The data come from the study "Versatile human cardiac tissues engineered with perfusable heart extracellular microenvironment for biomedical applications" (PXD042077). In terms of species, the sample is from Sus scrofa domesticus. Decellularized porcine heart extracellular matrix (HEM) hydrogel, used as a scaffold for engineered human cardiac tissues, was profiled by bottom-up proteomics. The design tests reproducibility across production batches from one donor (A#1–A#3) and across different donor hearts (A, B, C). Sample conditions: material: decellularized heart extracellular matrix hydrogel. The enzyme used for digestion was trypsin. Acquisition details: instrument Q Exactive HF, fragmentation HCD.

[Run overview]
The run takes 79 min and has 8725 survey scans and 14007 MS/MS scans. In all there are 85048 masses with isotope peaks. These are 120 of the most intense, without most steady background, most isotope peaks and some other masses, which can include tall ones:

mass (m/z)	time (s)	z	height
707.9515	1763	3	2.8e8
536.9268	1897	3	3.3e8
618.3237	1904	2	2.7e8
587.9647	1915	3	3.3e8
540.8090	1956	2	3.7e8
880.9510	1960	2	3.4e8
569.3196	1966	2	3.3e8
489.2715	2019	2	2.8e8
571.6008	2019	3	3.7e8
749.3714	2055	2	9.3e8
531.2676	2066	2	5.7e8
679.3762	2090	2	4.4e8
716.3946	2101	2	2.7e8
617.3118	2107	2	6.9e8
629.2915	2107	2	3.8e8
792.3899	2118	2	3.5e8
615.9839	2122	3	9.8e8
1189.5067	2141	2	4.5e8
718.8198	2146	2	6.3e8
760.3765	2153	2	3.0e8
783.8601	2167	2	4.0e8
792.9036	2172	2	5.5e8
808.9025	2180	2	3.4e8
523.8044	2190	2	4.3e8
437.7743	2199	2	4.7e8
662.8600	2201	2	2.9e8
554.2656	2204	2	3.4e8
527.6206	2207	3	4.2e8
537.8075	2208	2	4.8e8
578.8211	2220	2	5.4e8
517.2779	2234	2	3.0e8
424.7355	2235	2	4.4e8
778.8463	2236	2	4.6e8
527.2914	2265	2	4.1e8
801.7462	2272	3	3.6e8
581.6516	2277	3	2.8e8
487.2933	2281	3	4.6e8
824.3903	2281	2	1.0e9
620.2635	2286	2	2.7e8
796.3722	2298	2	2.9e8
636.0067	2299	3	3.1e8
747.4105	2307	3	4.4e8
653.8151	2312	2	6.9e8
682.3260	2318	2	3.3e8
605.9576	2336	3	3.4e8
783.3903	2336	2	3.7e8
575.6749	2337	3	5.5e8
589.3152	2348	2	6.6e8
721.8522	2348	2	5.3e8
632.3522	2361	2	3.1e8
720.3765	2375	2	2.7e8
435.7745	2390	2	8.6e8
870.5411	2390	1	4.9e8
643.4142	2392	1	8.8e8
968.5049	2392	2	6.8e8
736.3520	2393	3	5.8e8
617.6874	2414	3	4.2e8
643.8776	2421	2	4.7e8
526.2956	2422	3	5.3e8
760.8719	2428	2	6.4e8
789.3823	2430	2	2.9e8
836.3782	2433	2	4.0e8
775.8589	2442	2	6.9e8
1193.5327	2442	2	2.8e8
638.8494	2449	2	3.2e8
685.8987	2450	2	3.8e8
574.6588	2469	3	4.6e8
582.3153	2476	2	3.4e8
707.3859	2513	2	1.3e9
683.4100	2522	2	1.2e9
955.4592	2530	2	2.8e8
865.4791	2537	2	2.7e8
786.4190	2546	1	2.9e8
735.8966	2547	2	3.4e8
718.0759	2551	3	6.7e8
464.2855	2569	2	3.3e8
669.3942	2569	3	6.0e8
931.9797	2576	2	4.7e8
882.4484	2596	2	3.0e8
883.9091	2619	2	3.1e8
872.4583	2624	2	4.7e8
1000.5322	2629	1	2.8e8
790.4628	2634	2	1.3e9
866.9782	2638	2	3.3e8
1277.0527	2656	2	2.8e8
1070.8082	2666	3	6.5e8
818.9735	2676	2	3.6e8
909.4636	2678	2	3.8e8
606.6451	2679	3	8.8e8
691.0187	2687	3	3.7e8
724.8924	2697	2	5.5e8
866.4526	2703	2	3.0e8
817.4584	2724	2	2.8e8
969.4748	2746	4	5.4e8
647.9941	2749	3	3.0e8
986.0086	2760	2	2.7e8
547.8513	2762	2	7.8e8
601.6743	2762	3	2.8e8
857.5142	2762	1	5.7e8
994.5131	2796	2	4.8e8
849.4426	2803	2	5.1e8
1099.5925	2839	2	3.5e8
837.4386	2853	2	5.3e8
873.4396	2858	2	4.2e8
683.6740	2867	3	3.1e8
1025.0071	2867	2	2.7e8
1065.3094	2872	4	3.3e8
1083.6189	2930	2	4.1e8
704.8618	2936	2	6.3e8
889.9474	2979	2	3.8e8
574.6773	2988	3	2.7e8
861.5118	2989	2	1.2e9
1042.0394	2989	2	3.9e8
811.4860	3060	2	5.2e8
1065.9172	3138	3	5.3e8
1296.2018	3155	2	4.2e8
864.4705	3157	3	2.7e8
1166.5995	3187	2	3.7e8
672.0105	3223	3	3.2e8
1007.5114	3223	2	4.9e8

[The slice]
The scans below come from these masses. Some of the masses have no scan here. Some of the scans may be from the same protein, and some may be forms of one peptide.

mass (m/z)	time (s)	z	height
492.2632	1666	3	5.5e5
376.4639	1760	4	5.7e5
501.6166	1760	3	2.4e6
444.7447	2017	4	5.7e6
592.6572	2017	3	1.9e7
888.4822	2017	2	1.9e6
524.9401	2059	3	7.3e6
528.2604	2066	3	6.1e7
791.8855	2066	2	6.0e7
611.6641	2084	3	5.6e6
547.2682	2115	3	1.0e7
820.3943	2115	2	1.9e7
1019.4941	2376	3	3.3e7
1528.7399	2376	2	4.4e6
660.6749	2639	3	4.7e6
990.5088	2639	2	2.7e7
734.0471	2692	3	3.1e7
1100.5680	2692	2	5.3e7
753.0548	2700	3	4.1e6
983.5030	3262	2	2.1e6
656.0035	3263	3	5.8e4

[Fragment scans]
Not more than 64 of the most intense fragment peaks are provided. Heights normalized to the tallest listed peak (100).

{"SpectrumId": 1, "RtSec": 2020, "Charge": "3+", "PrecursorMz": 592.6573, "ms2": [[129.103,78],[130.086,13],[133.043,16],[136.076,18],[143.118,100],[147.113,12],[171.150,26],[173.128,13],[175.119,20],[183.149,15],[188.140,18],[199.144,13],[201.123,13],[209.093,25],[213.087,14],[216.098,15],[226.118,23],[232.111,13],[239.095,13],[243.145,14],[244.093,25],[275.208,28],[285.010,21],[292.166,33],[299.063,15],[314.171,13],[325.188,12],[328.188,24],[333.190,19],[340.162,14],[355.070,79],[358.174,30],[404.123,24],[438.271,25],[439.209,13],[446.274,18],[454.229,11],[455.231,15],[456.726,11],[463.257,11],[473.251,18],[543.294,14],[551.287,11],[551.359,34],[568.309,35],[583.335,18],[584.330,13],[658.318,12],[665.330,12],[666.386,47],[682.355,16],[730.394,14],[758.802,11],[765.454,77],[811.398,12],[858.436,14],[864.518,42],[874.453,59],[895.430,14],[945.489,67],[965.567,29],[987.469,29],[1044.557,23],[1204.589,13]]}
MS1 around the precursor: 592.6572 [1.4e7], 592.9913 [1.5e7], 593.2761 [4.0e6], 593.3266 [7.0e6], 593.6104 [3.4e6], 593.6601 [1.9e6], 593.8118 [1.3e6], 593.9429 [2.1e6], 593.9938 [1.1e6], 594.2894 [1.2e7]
ID: NKDPLNETVVDLYKK (prob. 99%)
Peak labels: {"129.103": "y1-H2O", "130.086": "y1-NH3", "136.076": "imm. Y", "147.113": "y1", "226.118": "b2-NH3", "243.145": "b2", "275.208": "y2", "314.171": "internal VVD", "325.188": "internal PLN", "340.162": "b3-H2O", "358.174": "b3", "438.271": "y3", "454.229": "internal PLNE", "455.231": "b4", "456.726": "b8++", "551.287": "b5-NH3", "551.359": "y4", "568.309": "b5", "665.330": "b6-NH3", "666.386": "y5", "682.355": "b6", "765.454": "y6", "811.398": "b7", "864.518": "y7", "895.430": "b8-NH3", "965.567": "y8"}
Probable second peptide in the scan: VVESLDVGPDR, 2+, precursor 593.31. Ions: y1 175.119, b2 199.144, b3 328.188, y5 543.294, y6 658.318, y8 858.436

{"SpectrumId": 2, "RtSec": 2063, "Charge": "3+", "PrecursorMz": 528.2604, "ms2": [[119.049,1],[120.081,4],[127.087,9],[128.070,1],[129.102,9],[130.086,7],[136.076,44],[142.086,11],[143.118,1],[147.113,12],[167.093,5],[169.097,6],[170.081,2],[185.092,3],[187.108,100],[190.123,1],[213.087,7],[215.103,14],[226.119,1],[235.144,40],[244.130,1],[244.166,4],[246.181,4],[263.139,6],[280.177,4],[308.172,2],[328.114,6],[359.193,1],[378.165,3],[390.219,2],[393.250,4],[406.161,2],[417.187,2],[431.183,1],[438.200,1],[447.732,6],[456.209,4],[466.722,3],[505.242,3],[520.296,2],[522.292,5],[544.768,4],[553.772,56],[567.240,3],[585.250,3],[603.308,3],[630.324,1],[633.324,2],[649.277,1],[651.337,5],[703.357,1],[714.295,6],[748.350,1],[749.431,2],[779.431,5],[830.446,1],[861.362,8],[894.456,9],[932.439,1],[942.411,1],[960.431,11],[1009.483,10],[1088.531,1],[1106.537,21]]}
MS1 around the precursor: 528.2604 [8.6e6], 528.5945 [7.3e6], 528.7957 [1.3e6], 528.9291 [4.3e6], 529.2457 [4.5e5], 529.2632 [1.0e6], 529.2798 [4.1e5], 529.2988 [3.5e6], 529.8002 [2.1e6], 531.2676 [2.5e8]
ID: DVYVPDDKEEFVK (prob. 99%)
Peak labels: {"120.081": "imm. F", "129.102": "y1-H2O", "130.086": "y1-NH3", "136.076": "imm. Y", "147.113": "y1", "185.092": "internal PD-CO", "187.108": "a2", "213.087": "internal PD", "215.103": "b2", "235.144": "internal VY-CO", "244.130": "internal DK", "246.181": "y2", "263.139": "internal VY", "328.114": "internal PDD", "378.165": "b3", "390.219": "y6++", "393.250": "y3", "406.161": "internal EEF", "447.732": "y7++", "456.209": "internal PDDK", "466.722": "b8++", "505.242": "y8++", "522.292": "y4", "544.768": "y9-H2O++", "553.772": "y9++", "585.250": "internal PDDKE", "603.308": "y10++", "633.324": "y5-H2O", "651.337": "y5", "714.295": "internal PDDKEE", "779.431": "y6", "894.456": "y7", "932.439": "b8", "1009.483": "y8", "1088.531": "y9-H2O", "1106.537": "y9"}

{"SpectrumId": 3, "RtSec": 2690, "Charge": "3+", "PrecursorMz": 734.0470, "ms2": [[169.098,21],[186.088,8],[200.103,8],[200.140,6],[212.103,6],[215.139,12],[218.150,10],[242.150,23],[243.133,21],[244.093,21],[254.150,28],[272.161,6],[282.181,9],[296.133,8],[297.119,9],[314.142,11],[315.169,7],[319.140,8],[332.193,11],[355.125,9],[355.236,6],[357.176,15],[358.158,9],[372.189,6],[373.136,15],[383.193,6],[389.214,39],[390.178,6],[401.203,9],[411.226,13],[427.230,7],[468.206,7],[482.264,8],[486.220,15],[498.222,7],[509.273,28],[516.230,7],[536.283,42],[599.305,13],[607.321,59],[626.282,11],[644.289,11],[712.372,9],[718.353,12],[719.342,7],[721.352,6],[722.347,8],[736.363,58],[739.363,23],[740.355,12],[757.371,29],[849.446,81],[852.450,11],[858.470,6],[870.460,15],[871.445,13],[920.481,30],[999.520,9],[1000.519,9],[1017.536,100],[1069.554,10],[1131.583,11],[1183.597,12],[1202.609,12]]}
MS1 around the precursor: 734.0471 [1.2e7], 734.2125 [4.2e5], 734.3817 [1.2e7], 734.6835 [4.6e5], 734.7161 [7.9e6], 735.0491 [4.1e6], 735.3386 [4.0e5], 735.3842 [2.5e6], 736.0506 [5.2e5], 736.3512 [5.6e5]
ID: GTLEDQIIQANPALEAFGNAK (prob. 99%)
Peak labels: {"169.098": "internal PA", "186.088": "internal AN", "200.103": "internal QA", "200.140": "y2-H2O", "212.103": "internal NP", "215.139": "internal TL", "218.150": "y2", "242.150": "internal QI", "243.133": "internal LE", "244.093": "internal DQ", "254.150": "b3-H2O", "272.161": "b3", "282.181": "internal PAL", "315.169": "y3-NH3", "319.140": "internal FGN", "332.193": "y3", "355.125": "internal EDQ-H2O", "355.236": "internal QII", "357.176": "internal DQI", "372.189": "y4-NH3", "373.136": "internal EDQ", "383.193": "b4-H2O", "389.214": "y4", "390.178": "internal AFGN", "401.203": "b4", "411.226": "internal PALE", "427.230": "internal IQAN", "482.264": "internal PALEA", "486.220": "internal LEDQ", "498.222": "b5-H2O", "509.273": "y10++", "516.230": "b5", "536.283": "y5", "607.321": "y6", "626.282": "b6-H2O", "644.289": "b6", "718.353": "y7-H2O", "719.342": "y7-NH3", "736.363": "y7", "739.363": "b7-H2O", "757.371": "b7", "849.446": "y8", "852.450": "b8-H2O", "870.460": "b8", "920.481": "y9", "999.520": "y10-H2O", "1000.519": "y10-NH3", "1017.536": "y10", "1069.554": "b10", "1131.583": "y11", "1183.597": "b11", "1202.609": "y12"}

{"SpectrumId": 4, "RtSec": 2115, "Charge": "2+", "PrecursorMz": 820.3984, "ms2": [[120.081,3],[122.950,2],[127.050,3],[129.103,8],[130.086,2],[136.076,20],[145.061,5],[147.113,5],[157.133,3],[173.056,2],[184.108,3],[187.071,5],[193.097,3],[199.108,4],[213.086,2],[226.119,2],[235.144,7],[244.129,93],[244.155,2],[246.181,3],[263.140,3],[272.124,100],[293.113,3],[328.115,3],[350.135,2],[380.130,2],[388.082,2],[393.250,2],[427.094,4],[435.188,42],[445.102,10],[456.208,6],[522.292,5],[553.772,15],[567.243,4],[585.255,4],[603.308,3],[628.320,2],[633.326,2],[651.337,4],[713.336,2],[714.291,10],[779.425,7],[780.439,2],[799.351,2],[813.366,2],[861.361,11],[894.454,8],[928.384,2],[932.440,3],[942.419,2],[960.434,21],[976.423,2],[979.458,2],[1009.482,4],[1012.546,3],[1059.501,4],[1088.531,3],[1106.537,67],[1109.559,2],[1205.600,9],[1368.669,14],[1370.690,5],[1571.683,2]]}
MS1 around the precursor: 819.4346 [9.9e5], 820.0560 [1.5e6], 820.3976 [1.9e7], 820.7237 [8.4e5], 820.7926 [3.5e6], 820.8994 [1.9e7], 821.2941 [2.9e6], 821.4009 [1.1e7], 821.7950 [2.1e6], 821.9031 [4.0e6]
Against scan 2, the neutral mass is about 57.02 Da heavier. The peaks in common include scan 2's y4, y5, y6, y7, y8, y9, y9++ and y10++. Shifted by that mass: that scan's b2 to 272.124, b3 to 435.188.
ID: (cam)-DVYVPDDKEEFVK (prob. 90%)
Peak labels: {"120.081": "imm. F", "129.103": "y1-H2O", "130.086": "y1-NH3", "136.076": "imm. Y", "145.061": "a1", "147.113": "y1", "173.056": "b1", "213.086": "internal PD", "235.144": "internal VY-CO", "244.129": "a2", "246.181": "y2", "263.140": "internal VY", "272.124": "b2", "328.115": "internal PDD", "393.250": "y3", "435.188": "b3", "456.208": "internal PDDK", "522.292": "y4", "553.772": "y9++", "585.255": "internal PDDKE", "603.308": "y10++", "633.326": "y5-H2O", "651.337": "y5", "714.291": "internal PDDKEE", "779.425": "y6", "861.361": "b7", "894.454": "y7", "1009.482": "y8", "1088.531": "y9-H2O", "1106.537": "y9", "1205.600": "y10", "1368.669": "y11"}

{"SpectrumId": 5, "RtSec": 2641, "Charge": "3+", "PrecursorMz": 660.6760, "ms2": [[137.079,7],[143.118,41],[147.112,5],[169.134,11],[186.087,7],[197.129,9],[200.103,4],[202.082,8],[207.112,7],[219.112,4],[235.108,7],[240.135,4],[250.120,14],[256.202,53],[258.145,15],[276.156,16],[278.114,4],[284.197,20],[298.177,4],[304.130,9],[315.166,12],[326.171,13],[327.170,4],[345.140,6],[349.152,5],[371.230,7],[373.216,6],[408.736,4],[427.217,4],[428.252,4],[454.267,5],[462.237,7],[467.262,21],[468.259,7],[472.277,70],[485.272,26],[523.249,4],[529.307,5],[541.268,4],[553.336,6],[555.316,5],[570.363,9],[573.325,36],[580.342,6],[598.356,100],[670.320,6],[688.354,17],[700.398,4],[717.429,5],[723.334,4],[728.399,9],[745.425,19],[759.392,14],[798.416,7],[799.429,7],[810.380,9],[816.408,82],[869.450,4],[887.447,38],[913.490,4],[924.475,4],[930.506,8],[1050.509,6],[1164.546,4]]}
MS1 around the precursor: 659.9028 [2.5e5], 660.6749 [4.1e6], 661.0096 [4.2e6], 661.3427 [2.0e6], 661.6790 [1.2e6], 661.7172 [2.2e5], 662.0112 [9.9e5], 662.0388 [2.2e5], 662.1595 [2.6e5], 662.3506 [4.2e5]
ID: (cam)-LLSNLFANYAGADTPVEK (prob. 70%)
Peak labels: {"143.118": "a1", "147.112": "y1", "169.134": "internal PV-CO", "186.087": "internal AN", "197.129": "internal PV", "200.103": "internal AGA", "202.082": "internal SN", "207.112": "internal YA-CO", "219.112": "internal FA", "235.108": "internal YA", "250.120": "internal NY-CO", "256.202": "a2", "258.145": "y2-H2O", "276.156": "y2", "278.114": "internal NY", "284.197": "b2", "298.177": "internal TPV", "315.166": "internal LSN", "326.171": "internal PVE", "345.140": "internal GADT", "349.152": "internal ANY", "371.230": "b3", "427.217": "internal TPVE", "428.252": "internal LSNL", "454.267": "y4-H2O", "462.237": "internal SNLF", "467.262": "b4-H2O", "472.277": "y4", "485.272": "b4", "555.316": "y5-H2O", "570.363": "a5", "573.325": "y5", "580.342": "b5-H2O", "598.356": "b5", "688.354": "y6", "717.429": "a6", "728.399": "b6-NH3", "745.425": "b6", "759.392": "y7", "799.429": "b7-NH3", "816.408": "y8", "887.447": "y9", "930.506": "b8", "1050.509": "y10", "1164.546": "y11"}

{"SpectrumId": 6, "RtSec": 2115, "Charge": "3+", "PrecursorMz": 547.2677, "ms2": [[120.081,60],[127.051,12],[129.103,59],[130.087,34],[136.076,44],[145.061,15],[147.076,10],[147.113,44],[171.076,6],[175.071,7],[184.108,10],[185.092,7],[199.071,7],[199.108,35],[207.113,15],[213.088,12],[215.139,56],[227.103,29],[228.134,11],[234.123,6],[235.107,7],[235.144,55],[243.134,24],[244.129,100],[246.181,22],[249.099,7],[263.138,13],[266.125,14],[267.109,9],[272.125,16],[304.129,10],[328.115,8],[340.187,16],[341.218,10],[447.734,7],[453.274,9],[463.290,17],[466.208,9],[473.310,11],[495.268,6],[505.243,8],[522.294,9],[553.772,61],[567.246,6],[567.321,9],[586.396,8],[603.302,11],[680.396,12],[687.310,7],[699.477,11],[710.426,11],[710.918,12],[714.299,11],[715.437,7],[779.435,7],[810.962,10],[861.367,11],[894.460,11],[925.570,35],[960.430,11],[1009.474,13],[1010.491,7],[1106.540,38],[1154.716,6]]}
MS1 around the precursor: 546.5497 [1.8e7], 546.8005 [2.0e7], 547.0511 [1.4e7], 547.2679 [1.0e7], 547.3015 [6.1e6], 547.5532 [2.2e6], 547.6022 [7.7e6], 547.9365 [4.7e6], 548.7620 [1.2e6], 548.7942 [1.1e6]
The same neutral mass as scan 4, in a different charge state and at about the same time. Recurring here: that scan's y2, y4, y6, y7, y8, y9, y9++ and y10++.
ID: (cam)-DVYVPDDKEEFVK (prob. 65%)
Peak labels: {"120.081": "imm. F", "129.103": "y1-H2O", "130.087": "y1-NH3", "136.076": "imm. Y", "145.061": "a1", "147.113": "y1", "185.092": "internal PD-CO", "213.088": "internal PD", "235.144": "internal VY-CO", "244.129": "a2", "246.181": "y2", "263.138": "internal VY", "272.125": "b2", "328.115": "internal PDD", "447.734": "y7++", "505.243": "y8++", "522.294": "y4", "553.772": "y9++", "603.302": "y10++", "714.299": "internal PDDKEE", "779.435": "y6", "861.367": "b7", "894.460": "y7", "1009.474": "y8", "1106.540": "y9"}

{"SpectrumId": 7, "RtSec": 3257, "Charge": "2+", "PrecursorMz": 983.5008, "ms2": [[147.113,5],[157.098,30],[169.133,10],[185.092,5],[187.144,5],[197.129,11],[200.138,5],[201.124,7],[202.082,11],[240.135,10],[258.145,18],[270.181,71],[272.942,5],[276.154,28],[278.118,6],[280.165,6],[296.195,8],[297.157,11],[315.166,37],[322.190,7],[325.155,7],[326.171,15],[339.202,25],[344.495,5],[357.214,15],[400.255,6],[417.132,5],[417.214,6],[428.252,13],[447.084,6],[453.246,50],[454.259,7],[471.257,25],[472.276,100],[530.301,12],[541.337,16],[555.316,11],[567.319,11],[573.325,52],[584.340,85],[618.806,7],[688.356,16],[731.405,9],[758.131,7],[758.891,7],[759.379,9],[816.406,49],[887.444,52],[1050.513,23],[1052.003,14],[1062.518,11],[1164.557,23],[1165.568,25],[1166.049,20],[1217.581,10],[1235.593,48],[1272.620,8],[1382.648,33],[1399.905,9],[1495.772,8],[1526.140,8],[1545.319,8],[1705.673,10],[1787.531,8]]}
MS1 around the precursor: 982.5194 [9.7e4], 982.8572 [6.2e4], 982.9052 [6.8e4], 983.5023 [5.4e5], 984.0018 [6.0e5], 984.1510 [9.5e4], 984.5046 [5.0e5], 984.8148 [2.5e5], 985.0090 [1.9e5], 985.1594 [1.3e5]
ID: (carb)-LLSNLFANYAGADTPVEK (prob. 90%)
Peak labels: {"147.113": "y1", "157.098": "b1", "169.133": "internal PV-CO", "197.129": "internal PV", "201.124": "internal LS", "202.082": "internal SN", "258.145": "y2-H2O", "270.181": "b2", "276.154": "y2", "297.157": "internal LSN-H2O", "315.166": "internal LSN", "326.171": "internal PVE", "339.202": "b3-H2O", "357.214": "b3", "428.252": "internal LSNL", "453.246": "b4-H2O", "471.257": "b4", "472.276": "y4", "555.316": "y5-H2O", "567.319": "b5-NH3", "573.325": "y5", "584.340": "b5", "688.356": "y6", "731.405": "b6", "759.379": "y7", "816.406": "y8", "887.444": "y9", "1050.513": "y10", "1062.518": "b9-NH3", "1164.557": "y11", "1165.568": "y11 isotope", "1217.581": "y12-H2O", "1235.593": "y12", "1382.648": "y13"}

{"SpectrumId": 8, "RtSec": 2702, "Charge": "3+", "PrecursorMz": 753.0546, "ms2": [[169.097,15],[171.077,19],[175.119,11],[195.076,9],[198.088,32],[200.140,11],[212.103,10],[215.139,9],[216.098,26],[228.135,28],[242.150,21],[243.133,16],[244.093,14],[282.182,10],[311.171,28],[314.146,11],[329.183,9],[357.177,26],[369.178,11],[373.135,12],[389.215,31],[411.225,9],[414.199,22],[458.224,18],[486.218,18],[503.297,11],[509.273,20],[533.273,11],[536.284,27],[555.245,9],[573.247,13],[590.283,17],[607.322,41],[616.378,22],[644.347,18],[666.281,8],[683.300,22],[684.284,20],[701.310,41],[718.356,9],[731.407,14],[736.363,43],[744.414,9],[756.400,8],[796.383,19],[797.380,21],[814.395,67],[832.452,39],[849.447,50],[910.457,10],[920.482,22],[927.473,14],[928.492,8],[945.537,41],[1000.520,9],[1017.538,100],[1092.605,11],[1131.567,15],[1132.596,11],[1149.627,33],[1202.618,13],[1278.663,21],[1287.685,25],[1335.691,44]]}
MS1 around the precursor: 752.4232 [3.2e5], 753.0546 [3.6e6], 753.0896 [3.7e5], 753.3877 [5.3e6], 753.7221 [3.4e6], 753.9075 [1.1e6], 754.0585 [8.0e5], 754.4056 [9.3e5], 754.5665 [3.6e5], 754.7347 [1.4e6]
Compared with scan 3, this peptide measures about 57.02 Da heavier. Shared peaks include that scan's y5, y6, y7, y8, y9, y10, y10++ and y12. Moved by the same mass: scan 3's b3 to 329.183, b4 to 458.224, b5 to 573.247, b6 to 701.310, b7 to 814.395.
ID: (cam)-GTLEDQIIQANPALEAFGNAK (prob. 70%)
Peak labels: {"169.097": "internal PA", "198.088": "b2-H2O", "200.140": "y2-H2O", "212.103": "internal NP", "215.139": "internal TL", "216.098": "b2", "242.150": "internal QI", "243.133": "internal LE", "244.093": "internal DQ", "282.182": "internal PAL", "311.171": "b3-H2O", "314.146": "internal QAN", "329.183": "b3", "357.177": "internal DQI", "373.135": "internal EDQ", "389.215": "y4", "411.225": "internal PALE", "458.224": "b4", "486.218": "internal LEDQ", "509.273": "y10++", "536.284": "y5", "555.245": "b5-H2O", "573.247": "b5", "607.322": "y6", "683.300": "b6-H2O", "684.284": "b6-NH3", "701.310": "b6", "718.356": "y7-H2O", "736.363": "y7", "796.383": "b7-H2O", "814.395": "b7", "849.447": "y8", "910.457": "b8-NH3", "920.482": "y9", "927.473": "b8", "1000.520": "y10-NH3", "1017.538": "y10", "1202.618": "y12"}

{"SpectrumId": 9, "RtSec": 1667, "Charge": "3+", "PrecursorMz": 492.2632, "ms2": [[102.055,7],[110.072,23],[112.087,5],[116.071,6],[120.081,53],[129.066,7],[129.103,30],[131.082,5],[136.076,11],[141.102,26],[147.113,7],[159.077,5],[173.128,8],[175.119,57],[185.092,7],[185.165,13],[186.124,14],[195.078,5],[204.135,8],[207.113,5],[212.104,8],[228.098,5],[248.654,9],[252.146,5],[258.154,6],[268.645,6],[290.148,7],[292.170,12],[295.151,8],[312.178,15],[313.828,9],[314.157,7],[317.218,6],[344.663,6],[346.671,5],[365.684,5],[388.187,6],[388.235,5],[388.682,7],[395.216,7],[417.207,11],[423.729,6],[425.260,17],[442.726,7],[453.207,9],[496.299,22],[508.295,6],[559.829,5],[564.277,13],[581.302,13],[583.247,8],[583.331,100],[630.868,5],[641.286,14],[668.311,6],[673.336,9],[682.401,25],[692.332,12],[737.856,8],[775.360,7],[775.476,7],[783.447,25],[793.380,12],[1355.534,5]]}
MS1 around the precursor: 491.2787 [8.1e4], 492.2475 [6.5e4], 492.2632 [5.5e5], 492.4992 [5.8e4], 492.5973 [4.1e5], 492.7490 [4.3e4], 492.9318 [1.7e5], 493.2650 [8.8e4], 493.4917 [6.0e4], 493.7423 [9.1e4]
ID: (cam)-KGSSFQTVSALHR (prob. 55%)
Peak labels: {"110.072": "imm. H", "112.087": "imm. R-NH3", "120.081": "imm. F", "131.082": "internal SA-CO", "159.077": "internal SA", "175.119": "y1", "186.124": "b1", "248.654": "y4++", "292.170": "y5++", "295.151": "y2-NH3", "312.178": "y2", "346.671": "b6++", "388.187": "b7-H2O++", "388.682": "b7-NH3++", "417.207": "b4", "425.260": "y3", "496.299": "y4", "564.277": "b5", "583.331": "y5", "682.401": "y6", "692.332": "b6", "775.360": "b7-H2O", "783.447": "y7", "793.380": "b7"}

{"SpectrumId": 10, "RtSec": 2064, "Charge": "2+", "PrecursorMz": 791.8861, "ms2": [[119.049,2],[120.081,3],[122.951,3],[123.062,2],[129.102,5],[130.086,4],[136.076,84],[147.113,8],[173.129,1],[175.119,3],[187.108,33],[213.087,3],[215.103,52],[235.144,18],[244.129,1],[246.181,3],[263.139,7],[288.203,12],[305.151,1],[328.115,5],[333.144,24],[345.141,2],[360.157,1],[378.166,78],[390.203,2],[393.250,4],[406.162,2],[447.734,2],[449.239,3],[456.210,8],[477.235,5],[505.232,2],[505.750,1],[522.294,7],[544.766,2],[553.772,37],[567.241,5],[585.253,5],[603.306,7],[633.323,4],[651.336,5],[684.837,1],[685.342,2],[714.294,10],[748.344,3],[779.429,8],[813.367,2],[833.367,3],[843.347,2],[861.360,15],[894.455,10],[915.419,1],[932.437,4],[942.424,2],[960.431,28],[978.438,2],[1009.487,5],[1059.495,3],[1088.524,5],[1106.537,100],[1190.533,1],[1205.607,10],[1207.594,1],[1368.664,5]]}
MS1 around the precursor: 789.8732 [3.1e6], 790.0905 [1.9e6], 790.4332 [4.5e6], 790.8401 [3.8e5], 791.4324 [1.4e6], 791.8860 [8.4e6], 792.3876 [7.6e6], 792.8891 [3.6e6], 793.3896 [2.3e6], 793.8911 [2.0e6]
The same neutral mass as scan 2, in a different charge state and at about the same time. Recurring here: scan 2's y5, y6, y7, y7++, y8, y9, y9++ and y10++.
ID: DVYVPDDKEEFVK (prob. 99%)
Peak labels: {"120.081": "imm. F", "129.102": "y1-H2O", "130.086": "y1-NH3", "136.076": "imm. Y", "147.113": "y1", "187.108": "a2", "213.087": "internal PD", "215.103": "b2", "235.144": "internal VY-CO", "244.129": "internal DK", "246.181": "y2", "263.139": "internal VY", "328.115": "internal PDD", "360.157": "b3-H2O", "378.166": "b3", "393.250": "y3", "406.162": "internal EEF", "447.734": "y7++", "449.239": "a4", "456.210": "internal PDDK", "477.235": "b4", "505.232": "internal EEFV", "522.294": "y4", "544.766": "y9-H2O++", "553.772": "y9++", "585.253": "internal PDDKE", "603.306": "y10++", "633.323": "y5-H2O", "651.336": "y5", "684.837": "y11++", "685.342": "y11++ isotope", "714.294": "internal PDDKEE", "779.429": "y6", "894.455": "y7", "915.419": "b8-NH3", "932.437": "b8", "1009.487": "y8", "1088.524": "y9-H2O", "1106.537": "y9", "1205.607": "y10", "1368.664": "y11"}

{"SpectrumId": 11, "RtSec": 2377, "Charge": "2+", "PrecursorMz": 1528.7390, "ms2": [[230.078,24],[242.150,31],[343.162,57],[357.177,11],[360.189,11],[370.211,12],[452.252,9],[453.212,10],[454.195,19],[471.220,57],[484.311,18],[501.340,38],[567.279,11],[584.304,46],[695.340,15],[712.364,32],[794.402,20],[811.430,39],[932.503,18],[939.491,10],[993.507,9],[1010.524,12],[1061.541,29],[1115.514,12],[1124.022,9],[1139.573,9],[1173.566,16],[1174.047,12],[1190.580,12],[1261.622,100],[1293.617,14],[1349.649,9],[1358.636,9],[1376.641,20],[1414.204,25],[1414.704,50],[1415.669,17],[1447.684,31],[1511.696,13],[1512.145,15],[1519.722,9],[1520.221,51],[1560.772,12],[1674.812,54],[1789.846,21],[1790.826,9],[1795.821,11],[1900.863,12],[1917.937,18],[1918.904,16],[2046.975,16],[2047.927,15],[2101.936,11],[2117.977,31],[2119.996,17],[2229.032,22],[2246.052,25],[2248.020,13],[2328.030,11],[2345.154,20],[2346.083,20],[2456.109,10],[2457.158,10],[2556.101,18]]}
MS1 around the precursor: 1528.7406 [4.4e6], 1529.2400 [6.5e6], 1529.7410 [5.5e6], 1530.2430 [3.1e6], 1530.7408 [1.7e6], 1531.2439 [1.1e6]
ID: NDLQLQVQAEQDNLADAEERC(cam)DQLIK (prob. 99%)
Peak labels: {"230.078": "b2", "242.150": "internal LQ", "343.162": "b3", "357.177": "internal DLQ", "370.211": "internal QLQ", "453.212": "b4-H2O", "454.195": "b4-NH3", "471.220": "b4", "484.311": "y4-NH3", "501.340": "y4", "567.279": "b5-NH3", "584.304": "b5", "695.340": "b6-NH3", "712.364": "b6", "794.402": "b7-NH3", "811.430": "b7", "932.503": "y7", "939.491": "b8", "993.507": "b9-NH3", "1010.524": "b9", "1061.541": "y8", "1139.573": "b10", "1173.566": "y9-NH3", "1190.580": "y9", "1261.622": "y10", "1293.617": "y22++", "1358.636": "y11-H2O", "1376.641": "y11", "1414.204": "y24++", "1414.704": "y24++ isotope", "1447.684": "y12", "1519.722": "precursor-H2O++", "1520.221": "precursor-NH3++", "1560.772": "y13", "1674.812": "y14", "1789.846": "y15", "1900.863": "y16-NH3", "2117.977": "y18", "2229.032": "y19-NH3", "2246.052": "y19", "2456.109": "y21-NH3", "2556.101": "b22"}

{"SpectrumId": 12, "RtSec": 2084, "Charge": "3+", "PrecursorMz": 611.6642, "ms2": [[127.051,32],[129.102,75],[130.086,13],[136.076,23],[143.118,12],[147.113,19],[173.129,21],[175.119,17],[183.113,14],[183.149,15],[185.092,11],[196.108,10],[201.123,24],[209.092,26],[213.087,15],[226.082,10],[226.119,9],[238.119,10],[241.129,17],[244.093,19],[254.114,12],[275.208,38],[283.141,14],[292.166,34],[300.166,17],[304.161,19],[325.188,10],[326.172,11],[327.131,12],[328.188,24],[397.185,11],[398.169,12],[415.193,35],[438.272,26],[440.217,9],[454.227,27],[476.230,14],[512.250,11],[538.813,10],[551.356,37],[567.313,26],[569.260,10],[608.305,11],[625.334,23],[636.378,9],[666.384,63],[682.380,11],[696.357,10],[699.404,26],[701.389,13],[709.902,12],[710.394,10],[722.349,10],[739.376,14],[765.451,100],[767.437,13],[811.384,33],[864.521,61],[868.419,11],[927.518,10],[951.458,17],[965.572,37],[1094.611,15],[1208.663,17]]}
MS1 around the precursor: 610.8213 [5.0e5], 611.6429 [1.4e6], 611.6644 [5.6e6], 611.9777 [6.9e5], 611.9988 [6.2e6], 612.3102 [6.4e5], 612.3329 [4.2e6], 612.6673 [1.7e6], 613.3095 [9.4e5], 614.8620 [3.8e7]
Compared with scan 1, this peptide measures about 57.02 Da heavier. The peaks in common include that scan's y1, y2, y3, y4, y5, y6, y7 and y8. Shifted by that mass: scan 1's b2 to 300.166, b3 to 415.193, b4 to 512.250, b5 to 625.334, b6 to 739.376.
ID: (cam)-NKDPLNETVVDLYKK (prob. 65%); else NK(cam)DPLNETVVDLYKK (prob. 5%)
Positional isomers that this scan does not fully resolve.
Peak labels, assuming the first: {"129.102": "y1-H2O", "130.086": "y1-NH3", "136.076": "imm. Y", "147.113": "y1", "173.129": "internal TV-CO", "183.113": "internal TV-H2O", "185.092": "internal DP-CO", "201.123": "internal TV", "213.087": "internal DP", "226.082": "internal NE-H2O", "244.093": "internal NE", "275.208": "y2", "283.141": "b2-NH3", "292.166": "internal YK", "300.166": "b2", "304.161": "b5-H2O++", "325.188": "internal PLN", "326.172": "internal DPL", "328.188": "internal VDL", "397.185": "b3-H2O", "398.169": "b3-NH3", "415.193": "b3", "438.272": "y3", "440.217": "internal DPLN", "454.227": "internal PLNE", "476.230": "b8-H2O++", "512.250": "b4", "551.356": "y4", "608.305": "b5-NH3", "625.334": "b5", "666.384": "y5", "701.389": "y12-NH3++", "709.902": "y12++", "722.349": "b6-NH3", "739.376": "b6", "765.451": "y6", "864.521": "y7", "868.419": "b7", "951.458": "b8-H2O", "965.572": "y8", "1094.611": "y9", "1208.663": "y10"}

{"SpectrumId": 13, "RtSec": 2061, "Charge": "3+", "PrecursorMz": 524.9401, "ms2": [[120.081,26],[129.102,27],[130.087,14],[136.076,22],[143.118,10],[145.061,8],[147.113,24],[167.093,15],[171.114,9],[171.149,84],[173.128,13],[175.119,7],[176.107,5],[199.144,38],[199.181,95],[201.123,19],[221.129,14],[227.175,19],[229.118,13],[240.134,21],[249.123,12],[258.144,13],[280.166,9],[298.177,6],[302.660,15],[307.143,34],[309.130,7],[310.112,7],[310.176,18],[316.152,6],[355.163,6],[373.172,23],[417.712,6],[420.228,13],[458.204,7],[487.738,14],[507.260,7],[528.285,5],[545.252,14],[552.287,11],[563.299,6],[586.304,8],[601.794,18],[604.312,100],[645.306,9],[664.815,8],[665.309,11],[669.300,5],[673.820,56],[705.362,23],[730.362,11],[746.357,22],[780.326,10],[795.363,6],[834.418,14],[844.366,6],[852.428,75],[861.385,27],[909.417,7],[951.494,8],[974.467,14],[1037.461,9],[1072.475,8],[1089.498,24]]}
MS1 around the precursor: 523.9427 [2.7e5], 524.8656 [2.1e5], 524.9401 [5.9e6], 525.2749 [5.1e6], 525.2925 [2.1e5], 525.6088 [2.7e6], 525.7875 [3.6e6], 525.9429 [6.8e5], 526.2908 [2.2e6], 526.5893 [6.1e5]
ID: LLGSLDIDH(cam)NQYK (prob. 75%)
Peak labels: {"129.102": "y1-H2O", "130.087": "y1-NH3", "136.076": "imm. Y", "147.113": "y1", "199.181": "a2", "227.175": "b2", "240.134": "internal LGS-H2O", "258.144": "internal LGS", "310.176": "y2", "316.152": "internal SLD", "373.172": "internal GSLD", "487.738": "y7++", "545.252": "y8++", "601.794": "y9++", "645.306": "y10++", "664.815": "y11-H2O++", "665.309": "y11-NH3++", "673.820": "y11++", "730.362": "y12++", "746.357": "y5", "844.366": "y6-NH3", "861.385": "y6", "974.467": "y7", "1072.475": "y8-NH3", "1089.498": "y8"}

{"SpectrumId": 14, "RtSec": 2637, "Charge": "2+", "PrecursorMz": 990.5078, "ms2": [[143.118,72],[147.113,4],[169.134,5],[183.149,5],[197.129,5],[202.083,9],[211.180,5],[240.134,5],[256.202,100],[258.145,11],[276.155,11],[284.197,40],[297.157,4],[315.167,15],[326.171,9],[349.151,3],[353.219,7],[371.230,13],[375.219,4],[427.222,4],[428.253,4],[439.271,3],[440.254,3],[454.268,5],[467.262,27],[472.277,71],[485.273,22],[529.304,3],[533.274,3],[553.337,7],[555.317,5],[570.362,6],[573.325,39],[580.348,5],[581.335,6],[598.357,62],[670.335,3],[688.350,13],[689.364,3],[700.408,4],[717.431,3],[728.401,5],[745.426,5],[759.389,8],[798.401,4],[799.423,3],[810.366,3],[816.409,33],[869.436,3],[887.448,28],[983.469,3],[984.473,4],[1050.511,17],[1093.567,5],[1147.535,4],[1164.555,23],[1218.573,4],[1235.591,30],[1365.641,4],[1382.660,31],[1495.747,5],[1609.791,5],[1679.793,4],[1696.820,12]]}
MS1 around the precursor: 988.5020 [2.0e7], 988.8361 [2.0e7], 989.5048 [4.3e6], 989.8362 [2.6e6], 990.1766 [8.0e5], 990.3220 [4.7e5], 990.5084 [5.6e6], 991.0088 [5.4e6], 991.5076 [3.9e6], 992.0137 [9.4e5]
ID: (cam)-LLSNLFANYAGADTPVEK (prob. 45%)
Peak labels: {"143.118": "a1", "147.113": "y1", "169.134": "internal PV-CO", "197.129": "internal PV", "202.083": "internal SN", "256.202": "a2", "258.145": "y2-H2O", "276.155": "y2", "284.197": "b2", "297.157": "internal LSN-H2O", "315.167": "internal LSN", "326.171": "internal PVE", "349.151": "internal ANY", "353.219": "b3-H2O", "371.230": "b3", "427.222": "internal TPVE", "428.253": "internal LSNL", "454.268": "y4-H2O", "467.262": "b4-H2O", "472.277": "y4", "485.273": "b4", "555.317": "y5-H2O", "570.362": "a5", "573.325": "y5", "580.348": "b5-H2O", "581.335": "b5-NH3", "598.357": "b5", "670.335": "y6-H2O", "688.350": "y6", "717.431": "a6", "728.401": "b6-NH3", "745.426": "b6", "759.389": "y7", "798.401": "y8-H2O", "816.409": "y8", "869.436": "y9-H2O", "887.448": "y9", "1050.511": "y10", "1093.567": "b9", "1147.535": "y11-NH3", "1164.555": "y11", "1218.573": "y12-NH3", "1235.591": "y12", "1365.641": "y13-NH3", "1382.660": "y13", "1495.747": "y14", "1609.791": "y15", "1679.793": "y16-NH3", "1696.820": "y16"}

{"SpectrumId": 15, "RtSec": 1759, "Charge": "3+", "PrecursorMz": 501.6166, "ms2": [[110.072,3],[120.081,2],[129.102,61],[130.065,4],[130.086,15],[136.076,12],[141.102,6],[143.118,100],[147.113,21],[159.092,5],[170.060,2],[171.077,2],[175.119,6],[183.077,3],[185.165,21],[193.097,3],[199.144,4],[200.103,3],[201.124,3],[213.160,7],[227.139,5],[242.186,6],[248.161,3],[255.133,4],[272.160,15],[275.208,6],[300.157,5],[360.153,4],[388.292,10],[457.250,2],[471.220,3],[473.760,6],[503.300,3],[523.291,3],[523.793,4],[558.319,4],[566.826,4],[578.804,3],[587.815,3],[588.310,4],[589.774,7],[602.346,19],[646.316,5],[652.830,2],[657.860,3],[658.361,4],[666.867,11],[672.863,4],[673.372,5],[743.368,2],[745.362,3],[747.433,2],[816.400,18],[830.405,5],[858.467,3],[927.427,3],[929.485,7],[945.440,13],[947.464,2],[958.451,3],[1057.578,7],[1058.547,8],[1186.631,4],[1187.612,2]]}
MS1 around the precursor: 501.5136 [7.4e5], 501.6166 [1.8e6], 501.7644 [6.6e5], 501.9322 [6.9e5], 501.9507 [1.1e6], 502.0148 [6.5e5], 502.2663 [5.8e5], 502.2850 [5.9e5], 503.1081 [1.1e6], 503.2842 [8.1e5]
ID: (cam)-LEAQTRPFDLKK (prob. 90%)
Peak labels: {"120.081": "imm. F", "129.102": "y1-H2O", "130.086": "y1-NH3", "143.118": "a1", "147.113": "y1", "200.103": "internal AQ", "242.186": "internal LK", "272.160": "a2", "275.208": "y2", "300.157": "b2", "360.153": "internal PFD", "388.292": "y3", "457.250": "internal AQTR", "558.319": "y9-NH3++", "566.826": "y9++", "602.346": "y10++", "657.860": "y11-H2O++", "658.361": "y11-H2O++ isotope", "666.867": "y11++", "747.433": "y6"}

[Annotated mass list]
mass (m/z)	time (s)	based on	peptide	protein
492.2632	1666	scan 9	(cam)-KGSSFQTVSALHR (uncertain)	MYH7, if the peptide is right
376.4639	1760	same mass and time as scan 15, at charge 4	(cam)-LEAQTRPFDLKK	MYH7
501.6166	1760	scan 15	(cam)-LEAQTRPFDLKK	MYH7
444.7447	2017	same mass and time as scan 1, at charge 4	NKDPLNETVVDLYKK	MYH7
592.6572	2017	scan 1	NKDPLNETVVDLYKK	MYH7
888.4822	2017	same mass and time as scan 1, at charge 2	NKDPLNETVVDLYKK	MYH7
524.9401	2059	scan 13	LLGSLDIDH(cam)NQYK (uncertain)	MYH7, if the peptide is right
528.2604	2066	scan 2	DVYVPDDKEEFVK	MYH7
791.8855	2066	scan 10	DVYVPDDKEEFVK	MYH7
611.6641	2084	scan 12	(cam)-NKDPLNETVVDLYKK (uncertain)	MYH7, if the peptide is right
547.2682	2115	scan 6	(cam)-DVYVPDDKEEFVK (uncertain)	MYH7, if the peptide is right
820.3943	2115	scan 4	(cam)-DVYVPDDKEEFVK	MYH7
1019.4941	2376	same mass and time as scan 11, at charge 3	NDLQLQVQAEQDNLADAEERC(cam)DQLIK	MYH7
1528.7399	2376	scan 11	NDLQLQVQAEQDNLADAEERC(cam)DQLIK	MYH7
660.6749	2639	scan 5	(cam)-LLSNLFANYAGADTPVEK (uncertain)	MYH7, if the peptide is right
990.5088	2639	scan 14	(cam)-LLSNLFANYAGADTPVEK (only a guess)	MYH7, if the peptide is right
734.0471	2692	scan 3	GTLEDQIIQANPALEAFGNAK	MYH7
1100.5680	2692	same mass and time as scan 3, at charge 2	GTLEDQIIQANPALEAFGNAK	MYH7
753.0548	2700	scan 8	(cam)-GTLEDQIIQANPALEAFGNAK (uncertain)	MYH7, if the peptide is right
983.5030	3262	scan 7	(carb)-LLSNLFANYAGADTPVEK	MYH7
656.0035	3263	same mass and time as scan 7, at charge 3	(carb)-LLSNLFANYAGADTPVEK	MYH7

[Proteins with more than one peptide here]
- Scans 1, 2, 3, 4, 7, 10, 11 and 15: 6 peptides of Myosin-7 (MYH7, P79293). These scans cover residues 24-48, 214-234, 597-611, 616-633 and 885-910 of its 1935 residues. Scans 5, 6, 8, 9, 12, 13 and 14 may belong here too.